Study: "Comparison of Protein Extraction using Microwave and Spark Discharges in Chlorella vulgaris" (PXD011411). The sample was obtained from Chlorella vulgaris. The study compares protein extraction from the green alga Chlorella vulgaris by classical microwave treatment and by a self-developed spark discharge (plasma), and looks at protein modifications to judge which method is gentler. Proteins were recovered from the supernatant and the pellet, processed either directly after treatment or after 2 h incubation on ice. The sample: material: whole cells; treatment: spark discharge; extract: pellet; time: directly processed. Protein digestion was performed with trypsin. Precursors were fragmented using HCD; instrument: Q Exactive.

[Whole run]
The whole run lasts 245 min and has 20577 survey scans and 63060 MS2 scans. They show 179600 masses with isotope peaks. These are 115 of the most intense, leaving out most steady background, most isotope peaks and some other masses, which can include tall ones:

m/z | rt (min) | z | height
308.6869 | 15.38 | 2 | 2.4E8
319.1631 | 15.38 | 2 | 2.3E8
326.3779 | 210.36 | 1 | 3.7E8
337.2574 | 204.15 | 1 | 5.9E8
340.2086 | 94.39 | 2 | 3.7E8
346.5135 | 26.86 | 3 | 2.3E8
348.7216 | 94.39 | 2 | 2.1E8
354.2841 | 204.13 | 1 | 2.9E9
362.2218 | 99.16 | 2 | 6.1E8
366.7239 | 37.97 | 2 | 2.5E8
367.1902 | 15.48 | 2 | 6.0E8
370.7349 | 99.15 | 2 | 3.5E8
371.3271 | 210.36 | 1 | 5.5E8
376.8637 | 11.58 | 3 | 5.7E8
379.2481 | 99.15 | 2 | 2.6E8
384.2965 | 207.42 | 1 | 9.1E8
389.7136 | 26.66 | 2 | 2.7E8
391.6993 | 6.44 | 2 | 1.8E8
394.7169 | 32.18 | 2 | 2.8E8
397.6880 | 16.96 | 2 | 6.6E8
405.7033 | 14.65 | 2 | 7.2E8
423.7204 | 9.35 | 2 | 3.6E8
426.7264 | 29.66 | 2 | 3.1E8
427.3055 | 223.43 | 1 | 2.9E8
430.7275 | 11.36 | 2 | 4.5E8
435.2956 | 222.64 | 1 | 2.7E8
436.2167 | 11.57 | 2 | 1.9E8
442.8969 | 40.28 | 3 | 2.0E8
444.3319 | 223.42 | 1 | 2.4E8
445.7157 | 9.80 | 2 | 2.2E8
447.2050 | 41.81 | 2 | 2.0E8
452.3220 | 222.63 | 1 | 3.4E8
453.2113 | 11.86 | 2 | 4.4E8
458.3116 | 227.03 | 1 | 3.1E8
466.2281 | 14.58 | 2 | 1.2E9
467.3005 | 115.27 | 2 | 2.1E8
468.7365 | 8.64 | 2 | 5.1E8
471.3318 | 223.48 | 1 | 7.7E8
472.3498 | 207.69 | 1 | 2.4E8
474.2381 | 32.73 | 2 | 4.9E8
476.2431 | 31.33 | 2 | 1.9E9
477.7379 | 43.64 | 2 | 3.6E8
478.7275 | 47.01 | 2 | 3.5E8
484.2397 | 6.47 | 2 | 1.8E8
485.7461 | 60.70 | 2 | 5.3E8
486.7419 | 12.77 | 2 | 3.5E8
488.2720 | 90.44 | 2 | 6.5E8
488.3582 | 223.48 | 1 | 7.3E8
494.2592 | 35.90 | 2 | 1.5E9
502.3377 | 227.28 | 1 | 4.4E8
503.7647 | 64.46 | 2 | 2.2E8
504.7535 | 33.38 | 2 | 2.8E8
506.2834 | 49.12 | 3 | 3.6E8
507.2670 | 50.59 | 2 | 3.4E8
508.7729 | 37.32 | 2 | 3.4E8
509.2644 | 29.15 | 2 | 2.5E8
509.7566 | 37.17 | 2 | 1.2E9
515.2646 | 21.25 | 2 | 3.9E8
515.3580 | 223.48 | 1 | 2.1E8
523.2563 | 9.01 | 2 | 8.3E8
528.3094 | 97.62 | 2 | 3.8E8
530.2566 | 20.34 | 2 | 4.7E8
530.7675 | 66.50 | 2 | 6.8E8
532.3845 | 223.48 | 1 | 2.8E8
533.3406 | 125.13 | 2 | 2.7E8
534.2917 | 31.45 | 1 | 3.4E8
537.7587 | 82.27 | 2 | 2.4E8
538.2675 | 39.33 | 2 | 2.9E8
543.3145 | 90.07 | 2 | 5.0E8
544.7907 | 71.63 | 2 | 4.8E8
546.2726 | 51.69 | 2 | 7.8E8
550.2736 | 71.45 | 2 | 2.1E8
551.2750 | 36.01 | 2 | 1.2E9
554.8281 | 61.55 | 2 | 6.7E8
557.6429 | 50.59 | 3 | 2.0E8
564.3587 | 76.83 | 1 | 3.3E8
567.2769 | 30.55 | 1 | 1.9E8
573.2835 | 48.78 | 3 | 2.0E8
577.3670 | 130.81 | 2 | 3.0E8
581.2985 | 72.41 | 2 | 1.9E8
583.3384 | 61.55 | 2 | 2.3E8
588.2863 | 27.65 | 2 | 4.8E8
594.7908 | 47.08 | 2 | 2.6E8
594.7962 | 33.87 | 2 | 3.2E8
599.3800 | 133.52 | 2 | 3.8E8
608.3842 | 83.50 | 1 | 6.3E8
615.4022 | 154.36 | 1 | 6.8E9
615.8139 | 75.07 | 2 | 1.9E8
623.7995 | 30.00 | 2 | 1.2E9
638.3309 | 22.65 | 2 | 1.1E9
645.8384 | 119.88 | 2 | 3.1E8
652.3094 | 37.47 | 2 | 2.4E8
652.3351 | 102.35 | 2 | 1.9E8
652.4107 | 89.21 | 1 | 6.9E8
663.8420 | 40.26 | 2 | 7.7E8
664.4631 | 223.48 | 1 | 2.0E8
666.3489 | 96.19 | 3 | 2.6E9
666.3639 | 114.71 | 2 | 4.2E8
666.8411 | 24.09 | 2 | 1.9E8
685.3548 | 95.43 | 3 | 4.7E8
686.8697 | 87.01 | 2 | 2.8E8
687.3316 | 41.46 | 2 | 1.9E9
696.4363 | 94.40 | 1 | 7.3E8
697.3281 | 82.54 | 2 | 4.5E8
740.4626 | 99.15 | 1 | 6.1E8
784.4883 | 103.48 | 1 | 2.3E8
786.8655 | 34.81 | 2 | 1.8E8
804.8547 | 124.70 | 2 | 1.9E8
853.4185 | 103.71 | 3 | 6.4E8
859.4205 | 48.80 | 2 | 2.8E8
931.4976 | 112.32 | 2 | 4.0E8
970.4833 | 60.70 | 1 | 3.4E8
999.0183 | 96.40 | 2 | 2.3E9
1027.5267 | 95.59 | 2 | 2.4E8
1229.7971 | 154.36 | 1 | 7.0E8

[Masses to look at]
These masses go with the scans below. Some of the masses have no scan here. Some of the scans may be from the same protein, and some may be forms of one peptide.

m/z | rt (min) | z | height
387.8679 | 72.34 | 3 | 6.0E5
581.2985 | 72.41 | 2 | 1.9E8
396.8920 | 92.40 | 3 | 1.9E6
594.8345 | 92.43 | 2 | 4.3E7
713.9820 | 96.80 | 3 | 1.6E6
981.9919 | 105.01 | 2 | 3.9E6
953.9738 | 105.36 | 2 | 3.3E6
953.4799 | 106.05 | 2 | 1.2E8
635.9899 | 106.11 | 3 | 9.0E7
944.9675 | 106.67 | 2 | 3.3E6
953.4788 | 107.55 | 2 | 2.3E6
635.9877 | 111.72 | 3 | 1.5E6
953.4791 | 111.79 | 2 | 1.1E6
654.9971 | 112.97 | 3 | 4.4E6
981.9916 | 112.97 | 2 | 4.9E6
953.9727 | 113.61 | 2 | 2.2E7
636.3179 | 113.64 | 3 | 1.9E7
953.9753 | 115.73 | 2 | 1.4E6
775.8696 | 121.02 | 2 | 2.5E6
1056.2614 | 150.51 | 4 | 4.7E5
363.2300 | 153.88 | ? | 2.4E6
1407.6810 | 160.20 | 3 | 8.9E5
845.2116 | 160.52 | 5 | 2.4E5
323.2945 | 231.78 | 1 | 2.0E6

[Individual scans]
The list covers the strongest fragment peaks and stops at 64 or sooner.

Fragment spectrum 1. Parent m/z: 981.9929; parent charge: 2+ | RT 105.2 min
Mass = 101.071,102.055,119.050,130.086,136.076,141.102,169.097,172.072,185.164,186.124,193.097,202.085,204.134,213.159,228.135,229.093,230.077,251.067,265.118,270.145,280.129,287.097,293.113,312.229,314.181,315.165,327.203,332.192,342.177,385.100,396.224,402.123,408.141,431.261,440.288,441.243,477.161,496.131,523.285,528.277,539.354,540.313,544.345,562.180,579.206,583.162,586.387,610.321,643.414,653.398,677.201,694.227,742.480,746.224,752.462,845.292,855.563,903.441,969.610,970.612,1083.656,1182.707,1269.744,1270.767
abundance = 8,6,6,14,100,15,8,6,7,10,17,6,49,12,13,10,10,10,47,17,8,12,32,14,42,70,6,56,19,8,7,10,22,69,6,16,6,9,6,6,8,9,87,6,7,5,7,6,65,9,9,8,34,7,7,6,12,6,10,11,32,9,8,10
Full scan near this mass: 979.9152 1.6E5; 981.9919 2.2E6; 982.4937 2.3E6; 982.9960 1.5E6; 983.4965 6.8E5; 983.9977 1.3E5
Match: no reliable match

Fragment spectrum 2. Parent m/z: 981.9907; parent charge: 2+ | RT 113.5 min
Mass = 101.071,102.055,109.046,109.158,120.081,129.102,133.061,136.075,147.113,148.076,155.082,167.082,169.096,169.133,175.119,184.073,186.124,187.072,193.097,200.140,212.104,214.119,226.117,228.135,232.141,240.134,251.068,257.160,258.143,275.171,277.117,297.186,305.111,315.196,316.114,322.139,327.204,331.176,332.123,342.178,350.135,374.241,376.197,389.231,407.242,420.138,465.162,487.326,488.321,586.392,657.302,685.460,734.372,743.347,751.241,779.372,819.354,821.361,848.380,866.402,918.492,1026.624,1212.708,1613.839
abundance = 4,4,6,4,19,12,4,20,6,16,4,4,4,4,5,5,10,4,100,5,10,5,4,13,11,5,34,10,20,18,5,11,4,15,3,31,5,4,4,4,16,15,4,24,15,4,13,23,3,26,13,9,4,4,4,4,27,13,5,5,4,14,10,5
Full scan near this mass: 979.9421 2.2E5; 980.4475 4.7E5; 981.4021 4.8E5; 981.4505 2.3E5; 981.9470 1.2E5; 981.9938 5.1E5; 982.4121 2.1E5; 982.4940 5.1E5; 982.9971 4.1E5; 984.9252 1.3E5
Match: (+57.02)-YEDNGDSVNNLVVLVQK
Certainty: possible
Not ruled out: YE(+57.02)DNGDSVNNLVVLVQK - unlikely
The fragments leave the site open.
Source protein: PsbP C-terminal domain-containing protein (D9Q98_003781, A0A9D4YXG9), if the peptide is right
Ion assignments, assuming the first: 193.097 a1 | 322.139 a2 | 586.392 y5 | 487.326 y4 | 136.075 immonium Y | 258.143 y2-NH3 | 275.171 y2 | 350.135 b2 | 374.241 y3 | 1026.624 y9 | 228.135 internal-NL | 465.162 b3 | 129.102 y1-H2O | 257.160 y2-H2O | 186.124 internal-VN-CO | 685.460 y6 | 147.113 y1 | 1613.839 y15 | 214.119 internal-VN | 200.140 internal-NL-CO | 327.204 internal-NLV | 102.055 immonium E | 101.071 immonium Q | 332.123 b2-H2O | 342.178 internal-NNL | 751.241 b6

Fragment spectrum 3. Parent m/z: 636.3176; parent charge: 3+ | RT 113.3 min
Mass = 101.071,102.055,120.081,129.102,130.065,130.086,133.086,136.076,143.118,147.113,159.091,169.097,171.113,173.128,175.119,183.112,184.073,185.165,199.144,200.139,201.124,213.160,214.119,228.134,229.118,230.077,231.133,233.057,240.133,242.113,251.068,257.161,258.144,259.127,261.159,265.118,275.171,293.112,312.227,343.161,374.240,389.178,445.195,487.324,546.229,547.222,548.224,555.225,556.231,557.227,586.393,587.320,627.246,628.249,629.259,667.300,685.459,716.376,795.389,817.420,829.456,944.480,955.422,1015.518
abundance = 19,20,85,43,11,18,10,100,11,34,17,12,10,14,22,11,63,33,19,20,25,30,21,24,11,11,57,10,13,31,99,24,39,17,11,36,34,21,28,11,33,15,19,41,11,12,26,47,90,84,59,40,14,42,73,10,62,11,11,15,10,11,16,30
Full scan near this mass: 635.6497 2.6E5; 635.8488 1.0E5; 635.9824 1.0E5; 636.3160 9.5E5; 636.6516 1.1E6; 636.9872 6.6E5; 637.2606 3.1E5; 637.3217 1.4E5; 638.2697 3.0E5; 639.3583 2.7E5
Match: YEDN(+0.98)GDSVNNLVVLVQK
Certainty: possible
Not ruled out: YEDNGDSVN(+0.98)NLVVLVQK - unlikely; YEDNGDSVNN(+0.98)LVVLVQK - unlikely
The fragments leave the site open.
Source protein: PsbP C-terminal domain-containing protein (D9Q98_003781, A0A9D4YXG9)
Ion assignments, assuming the first: 136.076 immonium Y | 685.459 y6 | 586.393 y5 | 129.102 y1-H2O | 487.324 y4 | 258.144 y2-NH3 | 265.118 a2 | 275.171 y2 | 147.113 y1 | 374.240 y3 | 312.227 internal-LVV | 257.161 y2-H2O | 293.112 b2 | 102.055 immonium E | 101.071 immonium Q | 130.086 y1-NH3

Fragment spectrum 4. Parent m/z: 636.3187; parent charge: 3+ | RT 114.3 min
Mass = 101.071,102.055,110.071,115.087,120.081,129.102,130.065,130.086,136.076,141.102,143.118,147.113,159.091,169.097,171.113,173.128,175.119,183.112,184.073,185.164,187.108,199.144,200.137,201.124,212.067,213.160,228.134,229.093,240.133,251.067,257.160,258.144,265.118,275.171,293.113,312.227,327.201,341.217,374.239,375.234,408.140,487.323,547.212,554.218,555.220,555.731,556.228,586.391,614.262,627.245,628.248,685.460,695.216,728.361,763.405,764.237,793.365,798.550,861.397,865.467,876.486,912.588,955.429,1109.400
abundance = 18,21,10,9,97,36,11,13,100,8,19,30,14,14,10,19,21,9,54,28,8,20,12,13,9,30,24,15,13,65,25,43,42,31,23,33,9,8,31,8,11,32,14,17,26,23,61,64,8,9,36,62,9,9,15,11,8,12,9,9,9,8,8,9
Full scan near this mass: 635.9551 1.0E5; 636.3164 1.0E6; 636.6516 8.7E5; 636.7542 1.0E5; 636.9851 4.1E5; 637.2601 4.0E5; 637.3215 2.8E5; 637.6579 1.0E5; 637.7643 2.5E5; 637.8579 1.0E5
Match: YEDN(+0.98)GDSVNNLVVLVQK
Certainty: probable
Source protein: PsbP C-terminal domain-containing protein (D9Q98_003781, A0A9D4YXG9)
Ion assignments: 136.076 immonium Y | 586.391 y5 | 685.460 y6 | 258.144 y2-NH3 | 265.118 a2 | 129.102 y1-H2O | 312.227 internal-LVV | 487.323 y4 | 275.171 y2 | 374.239 y3 | 147.113 y1 | 257.160 y2-H2O | 293.113 b2 | 102.055 immonium E | 101.071 immonium Q | 130.086 y1-NH3 | 798.550 y7 | 408.140 b3 | 764.237 b7-H2O | 1109.400 b10 | 695.216 b6 | 327.201 internal-NLV | 341.217 internal-LVQ | 912.588 y8

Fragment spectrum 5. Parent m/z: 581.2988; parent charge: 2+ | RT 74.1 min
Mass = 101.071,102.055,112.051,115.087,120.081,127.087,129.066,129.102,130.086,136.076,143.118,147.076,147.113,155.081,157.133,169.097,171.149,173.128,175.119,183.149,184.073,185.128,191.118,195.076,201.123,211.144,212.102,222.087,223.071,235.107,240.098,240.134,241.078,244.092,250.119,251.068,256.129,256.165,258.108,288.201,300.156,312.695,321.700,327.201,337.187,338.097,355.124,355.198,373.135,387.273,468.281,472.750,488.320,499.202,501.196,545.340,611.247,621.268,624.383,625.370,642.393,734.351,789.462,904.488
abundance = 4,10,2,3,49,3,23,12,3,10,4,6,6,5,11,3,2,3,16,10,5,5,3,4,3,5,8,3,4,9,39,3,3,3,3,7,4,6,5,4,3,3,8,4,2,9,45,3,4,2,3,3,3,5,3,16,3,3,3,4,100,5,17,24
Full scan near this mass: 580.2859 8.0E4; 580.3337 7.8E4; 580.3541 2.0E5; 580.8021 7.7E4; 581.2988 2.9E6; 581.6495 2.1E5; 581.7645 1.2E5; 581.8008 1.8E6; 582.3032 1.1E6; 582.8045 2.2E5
Match: EQDFPGTVLR
Certainty: confident
Source protein: PsbP C-terminal domain-containing protein (D9Q98_003781, A0A9D4YXG9)
Ion assignments: 642.393 y6 | 120.081 immonium F | 355.124 b3-H2O | 240.098 b2-H2O | 904.488 y8 | 789.462 y7 | 175.119 y1 | 545.340 y5 | 102.055 a1 | 321.700 y6(2+) | 258.108 b2 | 155.081 internal-PG | 625.370 y6-NH3 | 101.071 immonium Q | 373.135 b3 | 256.129 internal-PGT | 288.201 y2 | 355.198 internal-PGTV | 244.092 internal-QD | 241.078 b2-NH3 | 201.123 internal-TV | 173.128 internal-TV-CO | 312.695 y6-H2O(2+) | 488.320 y4 | 468.281 internal-PGTVL | 624.383 y6-H2O | 127.087 internal-PG-CO | 387.273 y3

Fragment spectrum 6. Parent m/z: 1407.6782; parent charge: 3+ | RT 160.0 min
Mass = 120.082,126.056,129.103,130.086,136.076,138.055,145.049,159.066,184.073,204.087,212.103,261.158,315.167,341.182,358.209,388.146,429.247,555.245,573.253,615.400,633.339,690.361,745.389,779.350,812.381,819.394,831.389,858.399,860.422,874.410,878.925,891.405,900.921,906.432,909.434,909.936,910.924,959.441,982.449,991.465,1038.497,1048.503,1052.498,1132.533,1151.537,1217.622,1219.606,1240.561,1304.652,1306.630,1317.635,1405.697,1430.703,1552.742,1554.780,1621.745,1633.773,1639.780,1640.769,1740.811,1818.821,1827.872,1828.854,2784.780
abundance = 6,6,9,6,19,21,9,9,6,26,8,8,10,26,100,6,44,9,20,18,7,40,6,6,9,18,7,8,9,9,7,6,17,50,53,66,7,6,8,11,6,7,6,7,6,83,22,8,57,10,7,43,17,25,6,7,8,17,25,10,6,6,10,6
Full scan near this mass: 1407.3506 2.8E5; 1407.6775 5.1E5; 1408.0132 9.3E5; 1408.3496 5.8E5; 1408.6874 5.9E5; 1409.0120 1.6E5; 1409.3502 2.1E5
Match: NSIEELGSPDKFLSDNAYLLGESTSFTSPTLSEGGFAPNK at M+1
Certainty: possible
Not ruled out: NSIEELGSPDKFLSDN(+0.98)AYLLGESTSFTSPTLSEGGFAPNK - unlikely
The 1 Da shift has two readings: isotope or deamidation.
Source protein: PsbP C-terminal domain-containing protein (D9Q98_003781, A0A9D4YXG9)
Ion assignments, assuming the first: 358.209 y3 | 1217.622 y12 | 909.936 b17(2+) 13C | 1304.652 y13 | 909.434 b17(2+) | 906.432 y9 | 429.247 y4 | 1405.697 y14 | 690.361 y7 | 341.182 y3-NH3 | 1552.742 y15 | 573.253 b5 | 136.076 immonium Y | 819.394 y8 | 1430.703 b13 | 900.921 b17-NH3(2+) | 1639.780 y16 | 1740.811 y17 | 315.167 b3 | 129.103 y1-H2O | 555.245 b5-H2O | 812.381 b8-H2O | 261.158 y2 | 982.449 b18-NH3(2+) | 212.103 internal-PN | 1317.635 b12 | 633.339 y6 | 184.073 b2-H2O | 130.086 y1-NH3 | 388.146 internal-SDNA | 1827.872 y18 | 1038.497 b19-H2O(2+) | 120.082 immonium F

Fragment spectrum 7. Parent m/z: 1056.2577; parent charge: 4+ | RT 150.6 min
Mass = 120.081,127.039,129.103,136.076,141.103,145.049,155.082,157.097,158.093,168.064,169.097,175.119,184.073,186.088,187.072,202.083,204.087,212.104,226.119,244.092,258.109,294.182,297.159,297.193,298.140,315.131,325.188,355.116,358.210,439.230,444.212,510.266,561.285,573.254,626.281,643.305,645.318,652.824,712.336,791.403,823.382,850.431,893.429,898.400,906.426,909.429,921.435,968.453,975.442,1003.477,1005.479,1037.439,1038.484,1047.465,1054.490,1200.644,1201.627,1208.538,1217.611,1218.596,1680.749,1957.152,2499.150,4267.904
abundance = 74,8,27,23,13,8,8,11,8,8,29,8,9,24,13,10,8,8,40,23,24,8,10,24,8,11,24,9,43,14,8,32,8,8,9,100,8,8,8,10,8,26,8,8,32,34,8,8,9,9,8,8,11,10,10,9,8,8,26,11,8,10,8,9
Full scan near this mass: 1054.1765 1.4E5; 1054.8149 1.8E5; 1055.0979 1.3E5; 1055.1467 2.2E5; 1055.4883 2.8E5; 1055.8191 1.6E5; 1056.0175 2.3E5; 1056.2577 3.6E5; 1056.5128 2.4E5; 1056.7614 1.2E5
Match: NSIEELGSPDKFLSDNAYLLGESTSFTSPTLSEGGFAPNK at M+2
Certainty: possible
Not ruled out: NSIEELGSPDKFLSDN(+0.98)AYLLGESTSFTSPTLSEGGFAPNK at M+1 - unlikely
The 1 Da shift has two readings: isotope or deamidation.
Source protein: PsbP C-terminal domain-containing protein (D9Q98_003781, A0A9D4YXG9), if the peptide is right
Ion assignments, assuming the first: 120.081 immonium F | 358.210 y3 | 909.429 b17(2+) | 906.426 y9 | 510.266 y10(2+) | 129.103 y1-H2O | 1217.611 y12 | 244.092 internal-EGG | 136.076 immonium Y | 1038.484 b19-H2O(2+) | 297.159 b3-H2O | 202.083 b2 | 184.073 b2-H2O | 573.254 b5 | 444.212 b4 | 298.140 b3-NH3 | 652.824 y13(2+)

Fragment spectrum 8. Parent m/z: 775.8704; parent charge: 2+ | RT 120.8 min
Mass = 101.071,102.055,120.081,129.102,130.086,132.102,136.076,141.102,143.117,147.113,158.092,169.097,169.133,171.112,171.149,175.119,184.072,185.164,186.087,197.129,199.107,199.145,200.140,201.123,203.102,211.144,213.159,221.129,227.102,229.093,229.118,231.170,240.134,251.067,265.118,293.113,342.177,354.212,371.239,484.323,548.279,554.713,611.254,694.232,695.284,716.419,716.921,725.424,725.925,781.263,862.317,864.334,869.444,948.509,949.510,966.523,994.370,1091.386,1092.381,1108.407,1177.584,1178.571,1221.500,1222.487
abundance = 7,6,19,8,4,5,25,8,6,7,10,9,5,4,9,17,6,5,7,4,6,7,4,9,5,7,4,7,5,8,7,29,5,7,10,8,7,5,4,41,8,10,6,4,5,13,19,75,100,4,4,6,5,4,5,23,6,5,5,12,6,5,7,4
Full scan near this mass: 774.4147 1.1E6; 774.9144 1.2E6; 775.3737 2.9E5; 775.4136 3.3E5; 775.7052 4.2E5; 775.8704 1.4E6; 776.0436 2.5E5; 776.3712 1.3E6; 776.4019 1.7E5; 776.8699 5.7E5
Match: YEDNGDSVNNLVVL
Certainty: confident
Source protein: PsbP C-terminal domain-containing protein (D9Q98_003781, A0A9D4YXG9)
Ion assignments: 231.170 y2 | 136.076 immonium Y | 1108.407 b10 | 265.118 a2 | 293.113 b2 | 1221.500 b11 | 994.370 b9 | 102.055 immonium E | 1092.381 b10-NH3 13C | 132.102 y1 | 1091.386 b10-NH3 | 694.232 b6 | 213.159 y2-H2O | 862.317 b8-H2O | 781.263 b7

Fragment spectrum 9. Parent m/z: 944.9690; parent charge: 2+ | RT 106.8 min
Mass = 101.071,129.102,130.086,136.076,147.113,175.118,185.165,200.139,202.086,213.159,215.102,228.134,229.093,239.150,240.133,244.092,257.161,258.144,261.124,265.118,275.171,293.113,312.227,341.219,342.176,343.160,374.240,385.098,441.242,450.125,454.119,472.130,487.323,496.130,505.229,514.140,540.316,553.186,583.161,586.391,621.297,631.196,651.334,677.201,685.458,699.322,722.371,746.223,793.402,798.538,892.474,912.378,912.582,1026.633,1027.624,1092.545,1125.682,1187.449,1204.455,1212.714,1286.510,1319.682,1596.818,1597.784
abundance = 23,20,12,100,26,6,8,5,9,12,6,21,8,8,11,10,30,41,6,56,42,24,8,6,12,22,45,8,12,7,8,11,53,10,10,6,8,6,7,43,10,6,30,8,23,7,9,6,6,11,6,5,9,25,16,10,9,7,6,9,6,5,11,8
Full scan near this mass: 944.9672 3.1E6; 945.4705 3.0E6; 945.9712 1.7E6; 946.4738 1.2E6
Relative to scan 4, this peptide measures about 18.01 Da lighter. Shared peaks include that scan's y1, y2, y3, y4, y5, y6, y7 and y8. Moved by the same mass: scan 4's b6 to 677.201.
Match: YEDN(-17.03)GDSVNNLVVLVQK
Certainty: likely
Source protein: PsbP C-terminal domain-containing protein (D9Q98_003781, A0A9D4YXG9), if the peptide is right
Ion assignments: 136.076 immonium Y | 265.118 a2 | 487.323 y4 | 374.240 y3 | 586.391 y5 | 275.171 y2 | 258.144 y2-NH3 | 257.161 y2-H2O | 147.113 y1 | 1026.633 y9 | 293.113 b2 | 685.458 y6 | 101.071 immonium Q | 228.134 internal-NL | 129.102 y1-H2O | 130.086 y1-NH3 | 441.242 internal-VNNL | 213.159 internal-LV | 342.176 internal-NNL | 798.538 y7 | 1596.818 y15 | 1125.682 y10 | 1212.714 y11 | 912.582 y8 | 312.227 internal-LVV | 677.201 b6 | 385.098 internal-DN(-17.03)GD | 229.093 internal-NN | 185.165 internal-LV-CO | 1187.449 b11-NH3 | 1204.455 b11 | 341.219 internal-LVQ | 746.223 b7-H2O | 1286.510 b12-NH3 | 200.139 internal-NL-CO

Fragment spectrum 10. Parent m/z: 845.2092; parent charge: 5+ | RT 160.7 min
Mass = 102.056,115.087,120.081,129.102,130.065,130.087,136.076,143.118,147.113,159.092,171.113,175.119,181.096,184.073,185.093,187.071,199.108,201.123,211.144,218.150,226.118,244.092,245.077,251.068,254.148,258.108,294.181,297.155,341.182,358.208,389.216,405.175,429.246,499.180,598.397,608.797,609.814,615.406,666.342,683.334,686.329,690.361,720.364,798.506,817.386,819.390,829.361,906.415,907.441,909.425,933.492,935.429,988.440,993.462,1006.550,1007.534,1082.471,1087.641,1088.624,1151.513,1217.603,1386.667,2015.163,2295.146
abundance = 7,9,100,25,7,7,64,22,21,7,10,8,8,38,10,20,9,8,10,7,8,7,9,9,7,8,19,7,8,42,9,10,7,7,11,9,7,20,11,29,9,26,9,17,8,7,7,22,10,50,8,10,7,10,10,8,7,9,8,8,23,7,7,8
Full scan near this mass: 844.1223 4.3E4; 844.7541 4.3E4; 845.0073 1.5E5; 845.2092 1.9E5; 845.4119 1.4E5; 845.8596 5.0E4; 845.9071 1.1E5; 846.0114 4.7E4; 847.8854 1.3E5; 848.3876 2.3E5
Match: NSIEELGSPDKFLSDNAYLLGESTSFTSPTLSEGGFAPNK at M+2
Certainty: possible
Source protein: PsbP C-terminal domain-containing protein (D9Q98_003781, A0A9D4YXG9), if the peptide is right
Ion assignments: 120.081 immonium F | 136.076 immonium Y | 909.425 b17(2+) | 358.208 y3 | 184.073 b2-H2O | 690.361 y7 | 129.102 y1-H2O | 1217.603 y12 | 143.118 internal-LG-CO | 906.415 y9 | 147.113 y1 | 187.071 internal-GE | 185.093 internal-SP | 171.113 internal-LG | 199.108 internal-PT | 686.329 b6 | 341.182 y3-NH3 | 181.096 internal-PT-H2O | 201.123 internal-SI | 102.056 immonium E | 819.390 y8 | 297.155 b3-H2O | 244.092 internal-EGG | 130.087 y1-NH3 | 429.246 y4 | 1386.667 y27-H2O(2+)

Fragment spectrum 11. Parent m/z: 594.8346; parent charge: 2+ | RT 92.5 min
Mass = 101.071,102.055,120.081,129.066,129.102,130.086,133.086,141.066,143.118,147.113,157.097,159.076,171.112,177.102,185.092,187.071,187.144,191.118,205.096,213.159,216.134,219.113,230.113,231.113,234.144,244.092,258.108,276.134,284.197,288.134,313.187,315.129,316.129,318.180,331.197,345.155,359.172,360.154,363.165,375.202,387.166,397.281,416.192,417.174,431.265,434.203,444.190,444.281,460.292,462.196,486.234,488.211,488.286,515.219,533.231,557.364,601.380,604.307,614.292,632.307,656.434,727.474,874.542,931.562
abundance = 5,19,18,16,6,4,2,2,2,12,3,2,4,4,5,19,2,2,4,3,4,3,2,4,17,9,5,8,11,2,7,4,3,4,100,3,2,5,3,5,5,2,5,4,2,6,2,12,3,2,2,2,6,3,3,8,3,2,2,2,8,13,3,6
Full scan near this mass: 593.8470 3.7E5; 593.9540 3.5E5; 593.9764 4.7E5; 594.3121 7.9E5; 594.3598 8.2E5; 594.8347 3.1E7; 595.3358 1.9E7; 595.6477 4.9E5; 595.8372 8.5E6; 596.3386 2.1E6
Match: AGEGFAVLIPSK
Certainty: confident
Source protein: PsbP C-terminal domain-containing protein (D9Q98_003781, A0A9D4YXG9)
Ion assignments: 331.197 y3 | 102.055 immonium E | 187.071 internal-GE | 120.081 immonium F | 234.144 y2 | 129.066 b2 | 727.474 y7 | 147.113 y1 | 444.281 y4 | 284.197 internal-AVL | 244.092 internal-GEG | 656.434 y6 | 276.134 internal-GFA | 557.364 y5 | 313.187 y3-H2O | 129.102 y1-H2O | 434.203 a5 | 931.562 y9 | 185.092 internal-PS | 101.071 a2 | 375.202 internal-GFAV | 258.108 b3 | 205.096 internal-GF | 130.086 y1-NH3 | 315.129 b4 | 318.180 internal-FAV | 216.134 y2-H2O | 171.112 internal-AV | 177.102 internal-GF-CO | 874.542 y8 | 219.113 internal-FA | 515.219 b6-H2O | 213.159 internal-VL | 157.097 internal-PS-CO | 533.231 b6 | 614.292 b7-H2O | 143.118 internal-AV-CO | 444.190 b5-H2O | 159.076 internal-GE-CO | 431.265 internal-FAVL | 397.281 internal-AVLI | 191.118 internal-FA-CO | 632.307 b7 | 230.113 a3 | 462.196 b5 | 604.307 a7

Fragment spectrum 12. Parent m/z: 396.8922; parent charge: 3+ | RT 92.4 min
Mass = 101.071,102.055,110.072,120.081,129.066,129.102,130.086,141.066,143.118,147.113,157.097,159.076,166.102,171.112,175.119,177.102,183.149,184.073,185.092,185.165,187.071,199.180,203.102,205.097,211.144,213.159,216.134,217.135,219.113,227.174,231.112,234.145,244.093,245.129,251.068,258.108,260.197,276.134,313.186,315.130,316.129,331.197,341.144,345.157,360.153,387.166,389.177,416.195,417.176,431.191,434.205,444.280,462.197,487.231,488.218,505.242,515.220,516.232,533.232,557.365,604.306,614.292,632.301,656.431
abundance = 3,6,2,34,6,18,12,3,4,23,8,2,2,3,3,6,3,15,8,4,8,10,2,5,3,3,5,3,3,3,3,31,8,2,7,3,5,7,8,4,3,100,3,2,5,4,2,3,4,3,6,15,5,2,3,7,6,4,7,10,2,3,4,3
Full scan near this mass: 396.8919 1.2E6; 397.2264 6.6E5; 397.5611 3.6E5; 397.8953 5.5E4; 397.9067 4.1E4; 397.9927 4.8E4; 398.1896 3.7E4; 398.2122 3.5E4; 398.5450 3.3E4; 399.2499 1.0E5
Same neutral mass as scan 11, at another charge and at about the same time. Shared peaks include scan 11's b6, b7, y1, y2, y3, y4, y5 and y6.
Match: AGEGFAVLIPSK
Certainty: confident
Source protein: PsbP C-terminal domain-containing protein (D9Q98_003781, A0A9D4YXG9)
Ion assignments: 331.197 y3 | 120.081 immonium F | 234.145 y2 | 147.113 y1 | 129.102 y1-H2O | 444.280 y4 | 130.086 y1-NH3 | 199.180 internal-LI-CO | 557.365 y5 | 313.186 y3-H2O | 187.071 internal-GE | 185.092 internal-PS | 244.093 internal-GEG | 157.097 y3-H2O(2+) | 276.134 internal-GFA | 533.232 b6 | 505.242 a6 | 129.066 b2 | 434.205 a5 | 515.220 b6-H2O | 102.055 immonium E | 177.102 internal-GF-CO | 216.134 y2-H2O | 462.197 b5 | 205.097 internal-GF | 143.118 internal-AV-CO | 315.130 b4 | 185.165 internal-VL-CO | 632.301 b7 | 213.159 internal-VL | 101.071 a2 | 171.112 internal-AV | 258.108 b3 | 211.144 internal-IP | 227.174 internal-LI | 656.431 y6 | 219.113 internal-FA | 614.292 b7-H2O | 183.149 internal-IP-CO | 159.076 internal-GE-CO | 604.306 a7 | 166.102 y3(2+)

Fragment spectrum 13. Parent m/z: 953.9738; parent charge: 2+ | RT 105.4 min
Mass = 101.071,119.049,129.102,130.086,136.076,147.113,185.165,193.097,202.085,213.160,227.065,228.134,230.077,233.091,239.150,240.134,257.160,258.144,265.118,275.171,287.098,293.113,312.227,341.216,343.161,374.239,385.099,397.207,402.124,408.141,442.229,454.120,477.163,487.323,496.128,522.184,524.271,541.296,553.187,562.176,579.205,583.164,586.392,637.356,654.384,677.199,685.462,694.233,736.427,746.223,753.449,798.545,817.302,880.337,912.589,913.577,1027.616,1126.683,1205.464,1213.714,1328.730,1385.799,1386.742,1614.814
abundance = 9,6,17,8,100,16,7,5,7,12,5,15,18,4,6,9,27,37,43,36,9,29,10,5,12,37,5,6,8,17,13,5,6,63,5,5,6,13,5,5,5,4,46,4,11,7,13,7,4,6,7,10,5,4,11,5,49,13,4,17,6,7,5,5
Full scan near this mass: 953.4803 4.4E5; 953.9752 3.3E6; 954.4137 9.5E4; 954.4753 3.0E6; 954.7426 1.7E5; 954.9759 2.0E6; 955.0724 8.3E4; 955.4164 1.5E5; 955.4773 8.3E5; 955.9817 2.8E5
Same neutral mass as scan 4, in a different charge state, but 9 min earlier. A modification may sit on another residue here, which would move the fragments between the two sites. The peaks in common include that scan's y1, y2, y3, y4, y5, y6, y7 and y8.
Match: YEDNGDSVN(+0.98)NLVVLVQK
Certainty: likely
Not ruled out: YEDNGDSVNN(+0.98)LVVLVQK - unlikely
The fragments leave the site open.
Source protein: PsbP C-terminal domain-containing protein (D9Q98_003781, A0A9D4YXG9)
Ion assignments, assuming the first: 136.076 immonium Y | 487.323 y4 | 1027.616 y9 | 586.392 y5 | 265.118 a2 | 374.239 y3 | 258.144 y2-NH3 | 275.171 y2 | 293.113 b2 | 257.160 y2-H2O | 230.077 internal-DN | 408.141 b3 | 129.102 y1-H2O | 1213.714 y11 | 147.113 y1 | 228.134 internal-NL | 442.229 internal-VN(+0.98)NL | 685.462 y6 | 1126.683 y10 | 213.160 internal-LV | 343.161 internal-N(+0.98)NL | 912.589 y8 | 312.227 internal-LVV | 798.545 y7 | 287.098 internal-DNG | 101.071 immonium Q | 130.086 y1-NH3 | 402.124 internal-DNGD | 677.199 b6-NH3 | 185.165 internal-LV-CO | 694.233 b6 | 1328.730 y12 | 341.216 internal-LVQ | 579.205 b5 | 562.176 b5-NH3 | 522.184 b4 | 880.337 b8 | 1205.464 b11-NH3

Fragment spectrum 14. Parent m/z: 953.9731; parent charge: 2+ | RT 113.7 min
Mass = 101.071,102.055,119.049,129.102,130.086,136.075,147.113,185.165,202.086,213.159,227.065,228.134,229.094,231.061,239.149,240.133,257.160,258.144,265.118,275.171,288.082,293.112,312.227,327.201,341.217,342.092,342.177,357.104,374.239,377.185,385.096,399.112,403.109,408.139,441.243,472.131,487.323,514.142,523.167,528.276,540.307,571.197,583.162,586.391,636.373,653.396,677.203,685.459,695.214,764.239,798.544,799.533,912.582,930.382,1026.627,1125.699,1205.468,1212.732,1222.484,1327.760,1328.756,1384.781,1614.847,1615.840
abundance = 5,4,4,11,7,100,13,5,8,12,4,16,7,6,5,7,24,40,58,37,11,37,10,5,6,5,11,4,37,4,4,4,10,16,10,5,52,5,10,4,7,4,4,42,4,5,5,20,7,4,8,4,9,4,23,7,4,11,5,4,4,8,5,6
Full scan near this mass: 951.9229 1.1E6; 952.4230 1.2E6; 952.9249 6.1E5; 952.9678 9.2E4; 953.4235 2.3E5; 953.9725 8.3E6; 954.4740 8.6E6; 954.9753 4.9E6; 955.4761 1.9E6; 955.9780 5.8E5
The same neutral mass as scan 4, in a different charge state. Shared peaks include that scan's y1, y2, y3, y4, y5, y6, y7 and y8.
Match: YEDN(+0.98)GDSVNNLVVLVQK
Certainty: confident
Source protein: PsbP C-terminal domain-containing protein (D9Q98_003781, A0A9D4YXG9)
Ion assignments: 136.075 immonium Y | 265.118 a2 | 487.323 y4 | 586.391 y5 | 258.144 y2-NH3 | 374.239 y3 | 293.112 b2 | 275.171 y2 | 257.160 y2-H2O | 1026.627 y9 | 685.459 y6 | 228.134 internal-NL | 408.139 b3 | 147.113 y1 | 213.159 internal-LV | 129.102 y1-H2O | 288.082 internal-DN(+0.98)G | 1212.732 y11 | 342.177 internal-NNL | 441.243 internal-VNNL | 403.109 internal-DN(+0.98)GD | 312.227 internal-LVV | 523.167 b4 | 912.582 y8 | 798.544 y7 | 1384.781 y13 | 1125.699 y10 | 130.086 y1-NH3 | 695.214 b6 | 229.094 internal-NN | 231.061 internal-DN(+0.98) | 341.217 internal-LVQ | 185.165 internal-LV-CO | 327.201 internal-NLV | 101.071 immonium Q | 1222.484 b11 | 677.203 b6-H2O | 1328.756 y12 13C | 102.055 immonium E | 1205.468 b11-NH3 | 764.239 b7-H2O | 1327.760 y12

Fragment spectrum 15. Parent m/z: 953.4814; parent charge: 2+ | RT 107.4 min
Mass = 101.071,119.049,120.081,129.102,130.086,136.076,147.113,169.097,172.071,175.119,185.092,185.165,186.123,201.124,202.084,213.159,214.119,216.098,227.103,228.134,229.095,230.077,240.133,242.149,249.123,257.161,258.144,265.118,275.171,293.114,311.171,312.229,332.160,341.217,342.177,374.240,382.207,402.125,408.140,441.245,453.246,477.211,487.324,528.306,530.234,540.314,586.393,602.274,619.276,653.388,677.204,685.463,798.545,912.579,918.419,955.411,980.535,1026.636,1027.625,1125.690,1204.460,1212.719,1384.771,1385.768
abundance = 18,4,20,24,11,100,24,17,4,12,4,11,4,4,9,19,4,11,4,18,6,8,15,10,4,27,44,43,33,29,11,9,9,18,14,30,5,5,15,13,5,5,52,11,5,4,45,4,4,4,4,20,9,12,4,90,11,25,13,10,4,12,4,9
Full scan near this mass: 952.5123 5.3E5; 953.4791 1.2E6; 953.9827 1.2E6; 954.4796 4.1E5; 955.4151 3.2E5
Compared with scan 14, the neutral mass is about 0.98 Da lighter. Recurring here: that scan's y5, y6, y7, y8, y9, y10, y11 and y13.
Match: YEDNGDSVNNLVVLVQK
Certainty: confident
Source protein: PsbP C-terminal domain-containing protein (D9Q98_003781, A0A9D4YXG9)
Ion assignments: 136.076 immonium Y | 487.324 y4 | 586.393 y5 | 258.144 y2-NH3 | 265.118 a2 | 275.171 y2 | 374.240 y3 | 293.114 b2 | 257.161 y2-H2O | 1026.636 y9 | 147.113 y1 | 129.102 y1-H2O | 685.463 y6 | 213.159 internal-LV | 101.071 immonium Q | 341.217 internal-LVQ | 228.134 internal-NL | 408.140 b3 | 342.177 internal-NNL | 441.245 internal-VNNL | 1212.719 y11 | 912.579 y8 | 130.086 y1-NH3 | 185.165 internal-LV-CO | 1125.690 y10 | 202.084 internal-DN-CO | 798.545 y7 | 312.229 internal-LVV | 230.077 internal-DN | 229.095 internal-NN | 402.125 internal-DNGD | 214.119 internal-VN | 677.204 b6-NH3 | 172.071 internal-NG | 1384.771 y13 | 186.123 internal-VN-CO

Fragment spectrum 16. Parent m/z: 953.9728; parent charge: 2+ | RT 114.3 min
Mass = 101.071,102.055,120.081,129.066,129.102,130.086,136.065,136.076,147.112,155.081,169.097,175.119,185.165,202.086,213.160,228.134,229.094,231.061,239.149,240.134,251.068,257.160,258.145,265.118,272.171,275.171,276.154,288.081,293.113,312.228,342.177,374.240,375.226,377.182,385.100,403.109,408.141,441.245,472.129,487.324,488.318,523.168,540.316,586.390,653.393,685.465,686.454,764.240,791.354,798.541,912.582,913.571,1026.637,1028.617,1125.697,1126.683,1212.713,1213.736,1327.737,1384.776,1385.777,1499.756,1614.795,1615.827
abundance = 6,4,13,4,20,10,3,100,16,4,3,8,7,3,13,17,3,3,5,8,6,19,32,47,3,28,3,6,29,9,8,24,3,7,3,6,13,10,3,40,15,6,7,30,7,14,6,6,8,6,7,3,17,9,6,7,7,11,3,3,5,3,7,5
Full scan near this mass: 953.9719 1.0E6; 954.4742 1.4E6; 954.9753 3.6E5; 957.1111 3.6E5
The same precursor as scan 14. The peaks in common include that scan's y6, y7, y8, y9, y10, y11, y12 and y13.
Match: YEDN(+0.98)GDSVNNLVVLVQK
Certainty: confident
Source protein: PsbP C-terminal domain-containing protein (D9Q98_003781, A0A9D4YXG9)
Ion assignments: 136.076 immonium Y | 265.118 a2 | 487.324 y4 | 258.145 y2-NH3 | 586.390 y5 | 293.113 b2 | 275.171 y2 | 374.240 y3 | 129.102 y1-H2O | 257.160 y2-H2O | 1026.637 y9 | 228.134 internal-NL | 147.112 y1 | 685.465 y6 | 408.141 b3 | 213.160 internal-LV | 130.086 y1-NH3 | 441.245 internal-VNNL | 312.228 internal-LVV | 342.177 internal-NNL | 1212.713 y11 | 912.582 y8 | 185.165 internal-LV-CO | 101.071 immonium Q | 798.541 y7 | 764.240 b7-H2O | 1125.697 y10 | 403.109 internal-DN(+0.98)GD | 523.168 b4 | 288.081 internal-DN(+0.98)G | 1385.777 y13 13C | 102.055 immonium E | 231.061 internal-DN(+0.98) | 229.094 internal-NN | 1384.776 y13 | 1327.737 y12

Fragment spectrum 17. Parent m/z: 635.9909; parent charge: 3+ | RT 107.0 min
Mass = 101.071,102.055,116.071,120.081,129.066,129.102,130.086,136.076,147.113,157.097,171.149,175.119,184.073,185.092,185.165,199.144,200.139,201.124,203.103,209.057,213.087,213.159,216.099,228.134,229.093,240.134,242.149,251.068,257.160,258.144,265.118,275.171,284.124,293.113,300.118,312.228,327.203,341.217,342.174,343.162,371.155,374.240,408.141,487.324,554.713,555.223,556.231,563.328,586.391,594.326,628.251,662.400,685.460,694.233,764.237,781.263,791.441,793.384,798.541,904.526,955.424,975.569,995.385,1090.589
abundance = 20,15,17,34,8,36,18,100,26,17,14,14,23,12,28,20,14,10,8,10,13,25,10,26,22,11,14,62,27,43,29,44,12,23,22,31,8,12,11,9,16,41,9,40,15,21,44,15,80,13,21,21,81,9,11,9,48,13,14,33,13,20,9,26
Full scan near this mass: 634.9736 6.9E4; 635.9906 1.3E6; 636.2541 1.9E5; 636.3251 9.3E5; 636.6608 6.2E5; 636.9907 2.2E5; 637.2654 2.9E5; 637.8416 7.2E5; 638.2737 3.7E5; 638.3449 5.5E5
Same neutral mass as scan 15, at another charge and at about the same time. The peaks in common include that scan's b3, y1, y2, y3, y4, y5, y6 and y7.
Match: YEDNGDSVNNLVVLVQK
Certainty: confident
Source protein: PsbP C-terminal domain-containing protein (D9Q98_003781, A0A9D4YXG9)
Ion assignments: 136.076 immonium Y | 685.460 y6 | 586.391 y5 | 275.171 y2 | 258.144 y2-NH3 | 374.240 y3 | 487.324 y4 | 129.102 y1-H2O | 312.228 internal-LVV | 265.118 a2 | 257.160 y2-H2O | 147.113 y1 | 293.113 b2 | 101.071 immonium Q | 130.086 y1-NH3 | 102.055 immonium E | 798.541 y7 | 341.217 internal-LVQ | 342.174 internal-NNL | 764.237 b7-NH3 | 781.263 b7 | 694.233 b6 | 408.141 b3 | 327.203 internal-NLV

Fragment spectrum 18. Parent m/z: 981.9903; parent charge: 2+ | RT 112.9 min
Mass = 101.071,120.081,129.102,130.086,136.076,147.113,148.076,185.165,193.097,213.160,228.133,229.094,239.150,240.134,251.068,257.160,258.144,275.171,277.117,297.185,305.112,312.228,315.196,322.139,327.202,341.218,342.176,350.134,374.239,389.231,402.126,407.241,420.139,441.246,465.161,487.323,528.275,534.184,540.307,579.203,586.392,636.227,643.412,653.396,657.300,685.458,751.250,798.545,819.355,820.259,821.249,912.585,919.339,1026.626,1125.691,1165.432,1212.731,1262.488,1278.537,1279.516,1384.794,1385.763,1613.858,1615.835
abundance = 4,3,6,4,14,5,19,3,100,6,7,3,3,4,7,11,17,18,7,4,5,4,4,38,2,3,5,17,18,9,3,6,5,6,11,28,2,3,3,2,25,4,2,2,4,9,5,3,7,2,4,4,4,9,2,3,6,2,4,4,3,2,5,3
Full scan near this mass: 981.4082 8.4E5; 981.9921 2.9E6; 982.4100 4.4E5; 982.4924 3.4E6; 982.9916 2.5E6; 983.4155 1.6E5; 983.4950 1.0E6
Against scan 17, the neutral mass is about 57.02 Da heavier. The peaks in common include scan 17's y1, y2, y3, y4, y5, y6 and y7. Shifted by that mass: that scan's b2 to 350.134, b3 to 465.161, b6 to 751.250.
Match: (+57.02)-YEDNGDSVNNLVVLVQK
Certainty: possible
Not ruled out: YE(+57.02)DNGDSVNNLVVLVQK - unlikely
The fragments leave the site open.
Source protein: PsbP C-terminal domain-containing protein (D9Q98_003781, A0A9D4YXG9), if the peptide is right
Ion assignments, assuming the first: 193.097 a1 | 322.139 a2 | 487.323 y4 | 586.392 y5 | 374.239 y3 | 275.171 y2 | 258.144 y2-NH3 | 350.134 b2 | 136.076 immonium Y | 257.160 y2-H2O | 465.161 b3 | 1026.626 y9 | 685.458 y6 | 228.133 internal-NL | 129.102 y1-H2O | 213.160 internal-LV | 1212.731 y11 | 441.246 internal-VNNL | 751.250 b6 | 147.113 y1 | 1613.858 y15 | 342.176 internal-NNL | 821.249 b7-NH3 | 919.339 b8-H2O | 636.227 b5 | 312.228 internal-LVV | 912.585 y8 | 130.086 y1-NH3 | 101.071 immonium Q | 229.094 internal-NN | 341.218 internal-LVQ | 798.545 y7 | 1384.794 y13 | 1165.432 b10 | 185.165 internal-LV-CO | 402.126 internal-DNGD | 1125.691 y10 | 579.203 b4 | 327.202 internal-NLV

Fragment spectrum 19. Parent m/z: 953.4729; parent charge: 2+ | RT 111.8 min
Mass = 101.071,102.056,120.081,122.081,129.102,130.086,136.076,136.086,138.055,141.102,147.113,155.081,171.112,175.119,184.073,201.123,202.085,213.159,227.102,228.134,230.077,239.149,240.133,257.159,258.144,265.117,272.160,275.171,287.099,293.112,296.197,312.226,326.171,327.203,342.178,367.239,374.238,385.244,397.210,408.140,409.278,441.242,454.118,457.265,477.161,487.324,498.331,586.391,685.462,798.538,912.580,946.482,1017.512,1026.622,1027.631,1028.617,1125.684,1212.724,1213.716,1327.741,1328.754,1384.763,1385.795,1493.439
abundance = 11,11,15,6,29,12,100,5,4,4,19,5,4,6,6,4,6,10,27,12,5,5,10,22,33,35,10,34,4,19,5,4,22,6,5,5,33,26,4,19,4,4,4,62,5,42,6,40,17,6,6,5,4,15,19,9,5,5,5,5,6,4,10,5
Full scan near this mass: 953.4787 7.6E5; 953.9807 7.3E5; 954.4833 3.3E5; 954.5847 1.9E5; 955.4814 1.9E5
Same precursor as scan 15, but 4 min later. Shared peaks include scan 15's y5, y6, y7, y8, y9, y10, y11 and y13.
Match: YEDNGDSVNNLVVLVQK
Certainty: probable
Source protein: PsbP C-terminal domain-containing protein (D9Q98_003781, A0A9D4YXG9)
Ion assignments: 136.076 immonium Y | 487.324 y4 | 586.391 y5 | 265.117 a2 | 275.171 y2 | 374.238 y3 | 258.144 y2-NH3 | 129.102 y1-H2O | 257.159 y2-H2O | 293.112 b2 | 408.140 b3 | 1027.631 y9 13C | 147.113 y1 | 685.462 y6 | 1026.622 y9 | 228.134 internal-NL | 130.086 y1-NH3 | 101.071 immonium Q | 102.056 immonium E | 213.159 internal-LV | 1328.754 y12 13C | 912.580 y8 | 327.203 internal-NLV | 798.538 y7 | 230.077 internal-DN | 342.178 internal-NNL | 1212.724 y11 | 1125.684 y10 | 1327.741 y12 | 441.242 internal-VNNL | 287.099 internal-DNG | 1384.763 y13 | 312.226 internal-LVV

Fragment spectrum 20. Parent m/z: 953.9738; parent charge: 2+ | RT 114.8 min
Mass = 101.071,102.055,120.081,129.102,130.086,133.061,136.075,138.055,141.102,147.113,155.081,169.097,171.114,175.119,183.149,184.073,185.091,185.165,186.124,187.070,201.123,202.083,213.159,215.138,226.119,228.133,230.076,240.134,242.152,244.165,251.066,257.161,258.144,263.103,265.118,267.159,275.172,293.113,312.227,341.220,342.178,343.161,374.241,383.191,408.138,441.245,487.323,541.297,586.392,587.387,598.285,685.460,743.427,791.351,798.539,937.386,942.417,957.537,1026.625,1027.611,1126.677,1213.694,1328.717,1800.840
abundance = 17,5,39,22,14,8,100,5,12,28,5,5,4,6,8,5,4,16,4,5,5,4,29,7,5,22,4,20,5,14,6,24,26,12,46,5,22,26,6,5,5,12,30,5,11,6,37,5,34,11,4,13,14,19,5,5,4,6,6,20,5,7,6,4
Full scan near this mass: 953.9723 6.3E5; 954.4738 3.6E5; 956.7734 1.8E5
Same neutral mass as scan 4, at another charge. A modification may sit on another residue here, which would move the fragments between the two sites. Recurring here: that scan's b3, y1, y2, y3, y4, y5, y6 and y7.
Match: YEDNGDSVNN(+0.98)LVVLVQK
Certainty: possible
Not ruled out: YEDNGDSVN(+0.98)NLVVLVQK - possible
The fragments leave the site open.
Source protein: PsbP C-terminal domain-containing protein (D9Q98_003781, A0A9D4YXG9)
Ion assignments, assuming the first: 136.075 immonium Y | 265.118 a2 | 487.323 y4 | 586.392 y5 | 374.241 y3 | 213.159 internal-LV | 147.113 y1 | 258.144 y2-NH3 | 293.113 b2 | 257.161 y2-H2O | 228.133 internal-VQ | 129.102 y1-H2O | 275.172 y2 | 1027.611 y9 | 101.071 immonium Q | 185.165 internal-LV-CO | 130.086 y1-NH3 | 685.460 y6 | 343.161 internal-NN(+0.98)L | 408.138 b3 | 1213.694 y11 | 1328.717 y12 | 312.227 internal-LVV | 102.055 immonium E | 1126.677 y10 | 798.539 y7 | 341.220 internal-LVQ | 230.076 internal-DN | 202.083 internal-DN-CO

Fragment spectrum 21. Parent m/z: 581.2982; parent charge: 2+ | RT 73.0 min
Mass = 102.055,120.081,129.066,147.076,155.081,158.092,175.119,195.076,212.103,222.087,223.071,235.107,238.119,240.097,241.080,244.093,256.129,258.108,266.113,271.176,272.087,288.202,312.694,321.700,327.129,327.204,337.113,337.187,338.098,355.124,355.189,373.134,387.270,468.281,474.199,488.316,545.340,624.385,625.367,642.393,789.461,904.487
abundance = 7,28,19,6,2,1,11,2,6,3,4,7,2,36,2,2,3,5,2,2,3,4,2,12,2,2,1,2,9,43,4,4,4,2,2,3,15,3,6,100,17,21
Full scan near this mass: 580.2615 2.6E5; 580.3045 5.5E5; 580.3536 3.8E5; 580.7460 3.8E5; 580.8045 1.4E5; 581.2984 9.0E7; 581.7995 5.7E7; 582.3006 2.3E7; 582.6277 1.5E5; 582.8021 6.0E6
Same precursor as scan 5. The peaks in common include that scan's y2, y3, y4, y5, y6, y6(2+), y7 and y8.
Match: EQDFPGTVLR
Certainty: confident
Source protein: PsbP C-terminal domain-containing protein (D9Q98_003781, A0A9D4YXG9)
Ion assignments: 642.393 y6 | 355.124 b3-H2O | 240.097 b2-H2O | 120.081 immonium F | 904.487 y8 | 789.461 y7 | 545.340 y5 | 321.700 y6(2+) | 175.119 y1 | 102.055 a1 | 625.367 y6-NH3 | 258.108 b2 | 373.134 b3 | 288.202 y2 | 387.270 y3 | 256.129 internal-PGT | 624.385 y6-H2O | 488.316 y4 | 155.081 internal-PG | 238.119 internal-PGT-H2O | 241.080 b2-NH3 | 312.694 y6-H2O(2+) | 271.176 y2-NH3 | 244.093 internal-QD | 468.281 internal-PGTVL | 158.092 y1-NH3

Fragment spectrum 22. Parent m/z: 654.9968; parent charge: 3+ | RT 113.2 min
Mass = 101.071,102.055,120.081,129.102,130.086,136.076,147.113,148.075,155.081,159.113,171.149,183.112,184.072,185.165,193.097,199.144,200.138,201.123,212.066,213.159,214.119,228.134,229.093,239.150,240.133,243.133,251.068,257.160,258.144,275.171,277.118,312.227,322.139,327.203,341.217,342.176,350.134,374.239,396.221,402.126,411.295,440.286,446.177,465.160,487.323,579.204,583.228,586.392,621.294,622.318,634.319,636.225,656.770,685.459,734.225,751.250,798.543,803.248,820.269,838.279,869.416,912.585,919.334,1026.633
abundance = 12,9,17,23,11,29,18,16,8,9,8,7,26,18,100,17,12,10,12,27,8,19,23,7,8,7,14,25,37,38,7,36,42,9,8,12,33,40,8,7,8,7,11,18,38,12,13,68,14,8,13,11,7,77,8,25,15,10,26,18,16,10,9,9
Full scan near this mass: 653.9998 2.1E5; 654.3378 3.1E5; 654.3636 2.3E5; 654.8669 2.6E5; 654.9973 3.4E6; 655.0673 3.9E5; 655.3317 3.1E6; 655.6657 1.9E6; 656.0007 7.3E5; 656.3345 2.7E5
Against scan 17, this peptide measures about 57.02 Da heavier. Recurring here: that scan's y1, y2, y3, y4, y5, y6 and y7. Shifted by that mass: that scan's b2 to 350.134, b3 to 465.160, b6 to 751.250, b7 to 838.279.
Match: (+57.02)-YEDNGDSVNNLVVLVQK
Certainty: likely
Not ruled out: YE(+57.02)DNGDSVNNLVVLVQK - unlikely
The fragments leave the site open.
Source protein: PsbP C-terminal domain-containing protein (D9Q98_003781, A0A9D4YXG9), if the peptide is right
Ion assignments, assuming the first: 193.097 a1 | 685.459 y6 | 586.392 y5 | 322.139 a2 | 374.239 y3 | 275.171 y2 | 487.323 y4 | 258.144 y2-NH3 | 312.227 internal-LVV | 350.134 b2 | 136.076 immonium Y | 213.159 internal-LV | 820.269 b7-H2O | 751.250 b6 | 257.160 y2-H2O | 229.093 internal-NN | 129.102 y1-H2O | 228.134 internal-NL | 465.160 b3 | 147.113 y1 | 185.165 internal-LV-CO | 838.279 b7 | 199.144 internal-VV | 798.543 y7 | 200.138 internal-NL-CO | 342.176 internal-NNL | 101.071 immonium Q | 579.204 b4 | 636.225 b5 | 130.086 y1-NH3 | 912.585 y8 | 1026.633 y9 | 327.203 internal-NLV | 919.334 b8-H2O | 102.055 immonium E | 341.217 internal-LVQ | 734.225 b6-NH3 | 214.119 internal-VN | 171.149 internal-VV-CO | 411.295 internal-VVLV | 402.126 internal-DNGD | 440.286 internal-VLVQ

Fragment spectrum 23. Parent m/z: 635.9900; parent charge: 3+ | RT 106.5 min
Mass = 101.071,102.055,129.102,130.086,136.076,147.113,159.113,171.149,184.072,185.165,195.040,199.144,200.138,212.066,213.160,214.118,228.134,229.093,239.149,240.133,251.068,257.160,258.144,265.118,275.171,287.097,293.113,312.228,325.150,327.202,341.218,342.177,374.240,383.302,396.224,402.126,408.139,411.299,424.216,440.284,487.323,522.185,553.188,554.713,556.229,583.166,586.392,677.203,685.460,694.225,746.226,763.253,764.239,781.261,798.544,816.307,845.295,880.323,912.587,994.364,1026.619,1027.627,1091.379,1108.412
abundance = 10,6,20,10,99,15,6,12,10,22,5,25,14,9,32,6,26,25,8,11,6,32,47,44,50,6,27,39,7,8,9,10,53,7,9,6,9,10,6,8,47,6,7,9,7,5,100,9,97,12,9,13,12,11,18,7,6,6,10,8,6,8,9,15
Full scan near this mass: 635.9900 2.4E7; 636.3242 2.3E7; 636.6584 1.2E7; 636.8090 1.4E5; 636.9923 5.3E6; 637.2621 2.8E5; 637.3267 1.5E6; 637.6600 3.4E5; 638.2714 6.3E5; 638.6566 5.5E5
The same neutral mass as scan 15, in a different charge state. Shared peaks include that scan's y1, y2, y3, y4, y5, y6, y7 and y8.
Match: YEDNGDSVNNLVVLVQK
Certainty: confident
Source protein: PsbP C-terminal domain-containing protein (D9Q98_003781, A0A9D4YXG9)
Ion assignments: 586.392 y5 | 136.076 immonium Y | 685.460 y6 | 374.240 y3 | 275.171 y2 | 487.323 y4 | 258.144 y2-NH3 | 265.118 a2 | 312.228 internal-LVV | 257.160 y2-H2O | 213.160 internal-LV | 293.113 b2 | 228.134 internal-NL | 229.093 internal-NN | 199.144 internal-VV | 185.165 internal-LV-CO | 129.102 y1-H2O | 798.544 y7 | 147.113 y1 | 1108.412 b10 | 200.138 internal-NL-CO | 763.253 b7-H2O | 694.225 b6 | 171.149 internal-VV-CO | 764.239 b7-NH3 | 781.261 b7 | 342.177 internal-NNL | 130.086 y1-NH3 | 912.587 y8 | 101.071 immonium Q | 411.299 internal-VVLV | 341.218 internal-LVQ | 408.139 b3 | 677.203 b6-NH3 | 994.364 b9 | 440.284 internal-VLVQ | 327.202 internal-NLV | 402.126 internal-DNGD | 214.118 internal-VN | 880.323 b8 | 522.185 b4 | 102.055 immonium E | 287.097 internal-DNG

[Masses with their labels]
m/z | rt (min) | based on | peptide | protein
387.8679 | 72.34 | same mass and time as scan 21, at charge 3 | EQDFPGTVLR | PsbP C-terminal domain-containing protein (A0A9D4YXG9)
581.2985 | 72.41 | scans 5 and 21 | EQDFPGTVLR | PsbP C-terminal domain-containing protein (A0A9D4YXG9)
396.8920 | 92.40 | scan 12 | AGEGFAVLIPSK | PsbP C-terminal domain-containing protein (A0A9D4YXG9)
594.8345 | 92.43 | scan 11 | AGEGFAVLIPSK | PsbP C-terminal domain-containing protein (A0A9D4YXG9)
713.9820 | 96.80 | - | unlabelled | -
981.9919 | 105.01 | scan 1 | unlabelled | -
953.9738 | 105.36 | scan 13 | YEDNGDSVN(+0.98)NLVVLVQK (site uncertain) | PsbP C-terminal domain-containing protein (A0A9D4YXG9)
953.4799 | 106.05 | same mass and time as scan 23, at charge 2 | YEDNGDSVNNLVVLVQK | PsbP C-terminal domain-containing protein (A0A9D4YXG9)
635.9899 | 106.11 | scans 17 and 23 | YEDNGDSVNNLVVLVQK | PsbP C-terminal domain-containing protein (A0A9D4YXG9)
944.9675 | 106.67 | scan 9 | YEDN(-17.03)GDSVNNLVVLVQK (uncertain) | PsbP C-terminal domain-containing protein (A0A9D4YXG9), if the peptide is right
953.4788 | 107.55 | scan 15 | YEDNGDSVNNLVVLVQK | PsbP C-terminal domain-containing protein (A0A9D4YXG9)
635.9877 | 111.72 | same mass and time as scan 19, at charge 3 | YEDNGDSVNNLVVLVQK | PsbP C-terminal domain-containing protein (A0A9D4YXG9)
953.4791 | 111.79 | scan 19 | YEDNGDSVNNLVVLVQK | PsbP C-terminal domain-containing protein (A0A9D4YXG9)
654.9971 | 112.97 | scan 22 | (+57.02)-YEDNGDSVNNLVVLVQK (uncertain) | PsbP C-terminal domain-containing protein (A0A9D4YXG9), if the peptide is right
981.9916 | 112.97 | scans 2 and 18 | (+57.02)-YEDNGDSVNNLVVLVQK (uncertain) | PsbP C-terminal domain-containing protein (A0A9D4YXG9), if the peptide is right
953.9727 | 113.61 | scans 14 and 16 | YEDN(+0.98)GDSVNNLVVLVQK | PsbP C-terminal domain-containing protein (A0A9D4YXG9)
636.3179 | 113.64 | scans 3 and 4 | YEDN(+0.98)GDSVNNLVVLVQK | PsbP C-terminal domain-containing protein (A0A9D4YXG9)
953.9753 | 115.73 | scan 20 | YEDNGDSVNN(+0.98)LVVLVQK (site uncertain) | PsbP C-terminal domain-containing protein (A0A9D4YXG9)
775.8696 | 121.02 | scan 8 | YEDNGDSVNNLVVL | PsbP C-terminal domain-containing protein (A0A9D4YXG9)
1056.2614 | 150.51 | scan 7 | NSIEELGSPDKFLSDNAYLLGESTSFTSPTLSEGGFAPNK at M+2 (uncertain) | PsbP C-terminal domain-containing protein (A0A9D4YXG9), if the peptide is right
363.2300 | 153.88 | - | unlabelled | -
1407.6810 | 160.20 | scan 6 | NSIEELGSPDKFLSDNAYLLGESTSFTSPTLSEGGFAPNK at M+1 (uncertain) | PsbP C-terminal domain-containing protein (A0A9D4YXG9)
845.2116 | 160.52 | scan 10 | NSIEELGSPDKFLSDNAYLLGESTSFTSPTLSEGGFAPNK at M+2 (uncertain) | PsbP C-terminal domain-containing protein (A0A9D4YXG9), if the peptide is right
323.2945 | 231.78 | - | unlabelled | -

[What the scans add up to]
- Scans 3, 4, 5, 6, 8, 11, 12, 13, 14, 15, 16, 17, 19, 20, 21 and 23: 5 peptides of PsbP C-terminal domain-containing protein (D9Q98_003781, A0A9D4YXG9). These scans cover residues 83-94, 100-126 and 130-169 of its 249 residues. Scans 2, 7, 9, 10, 18 and 22 may belong here too.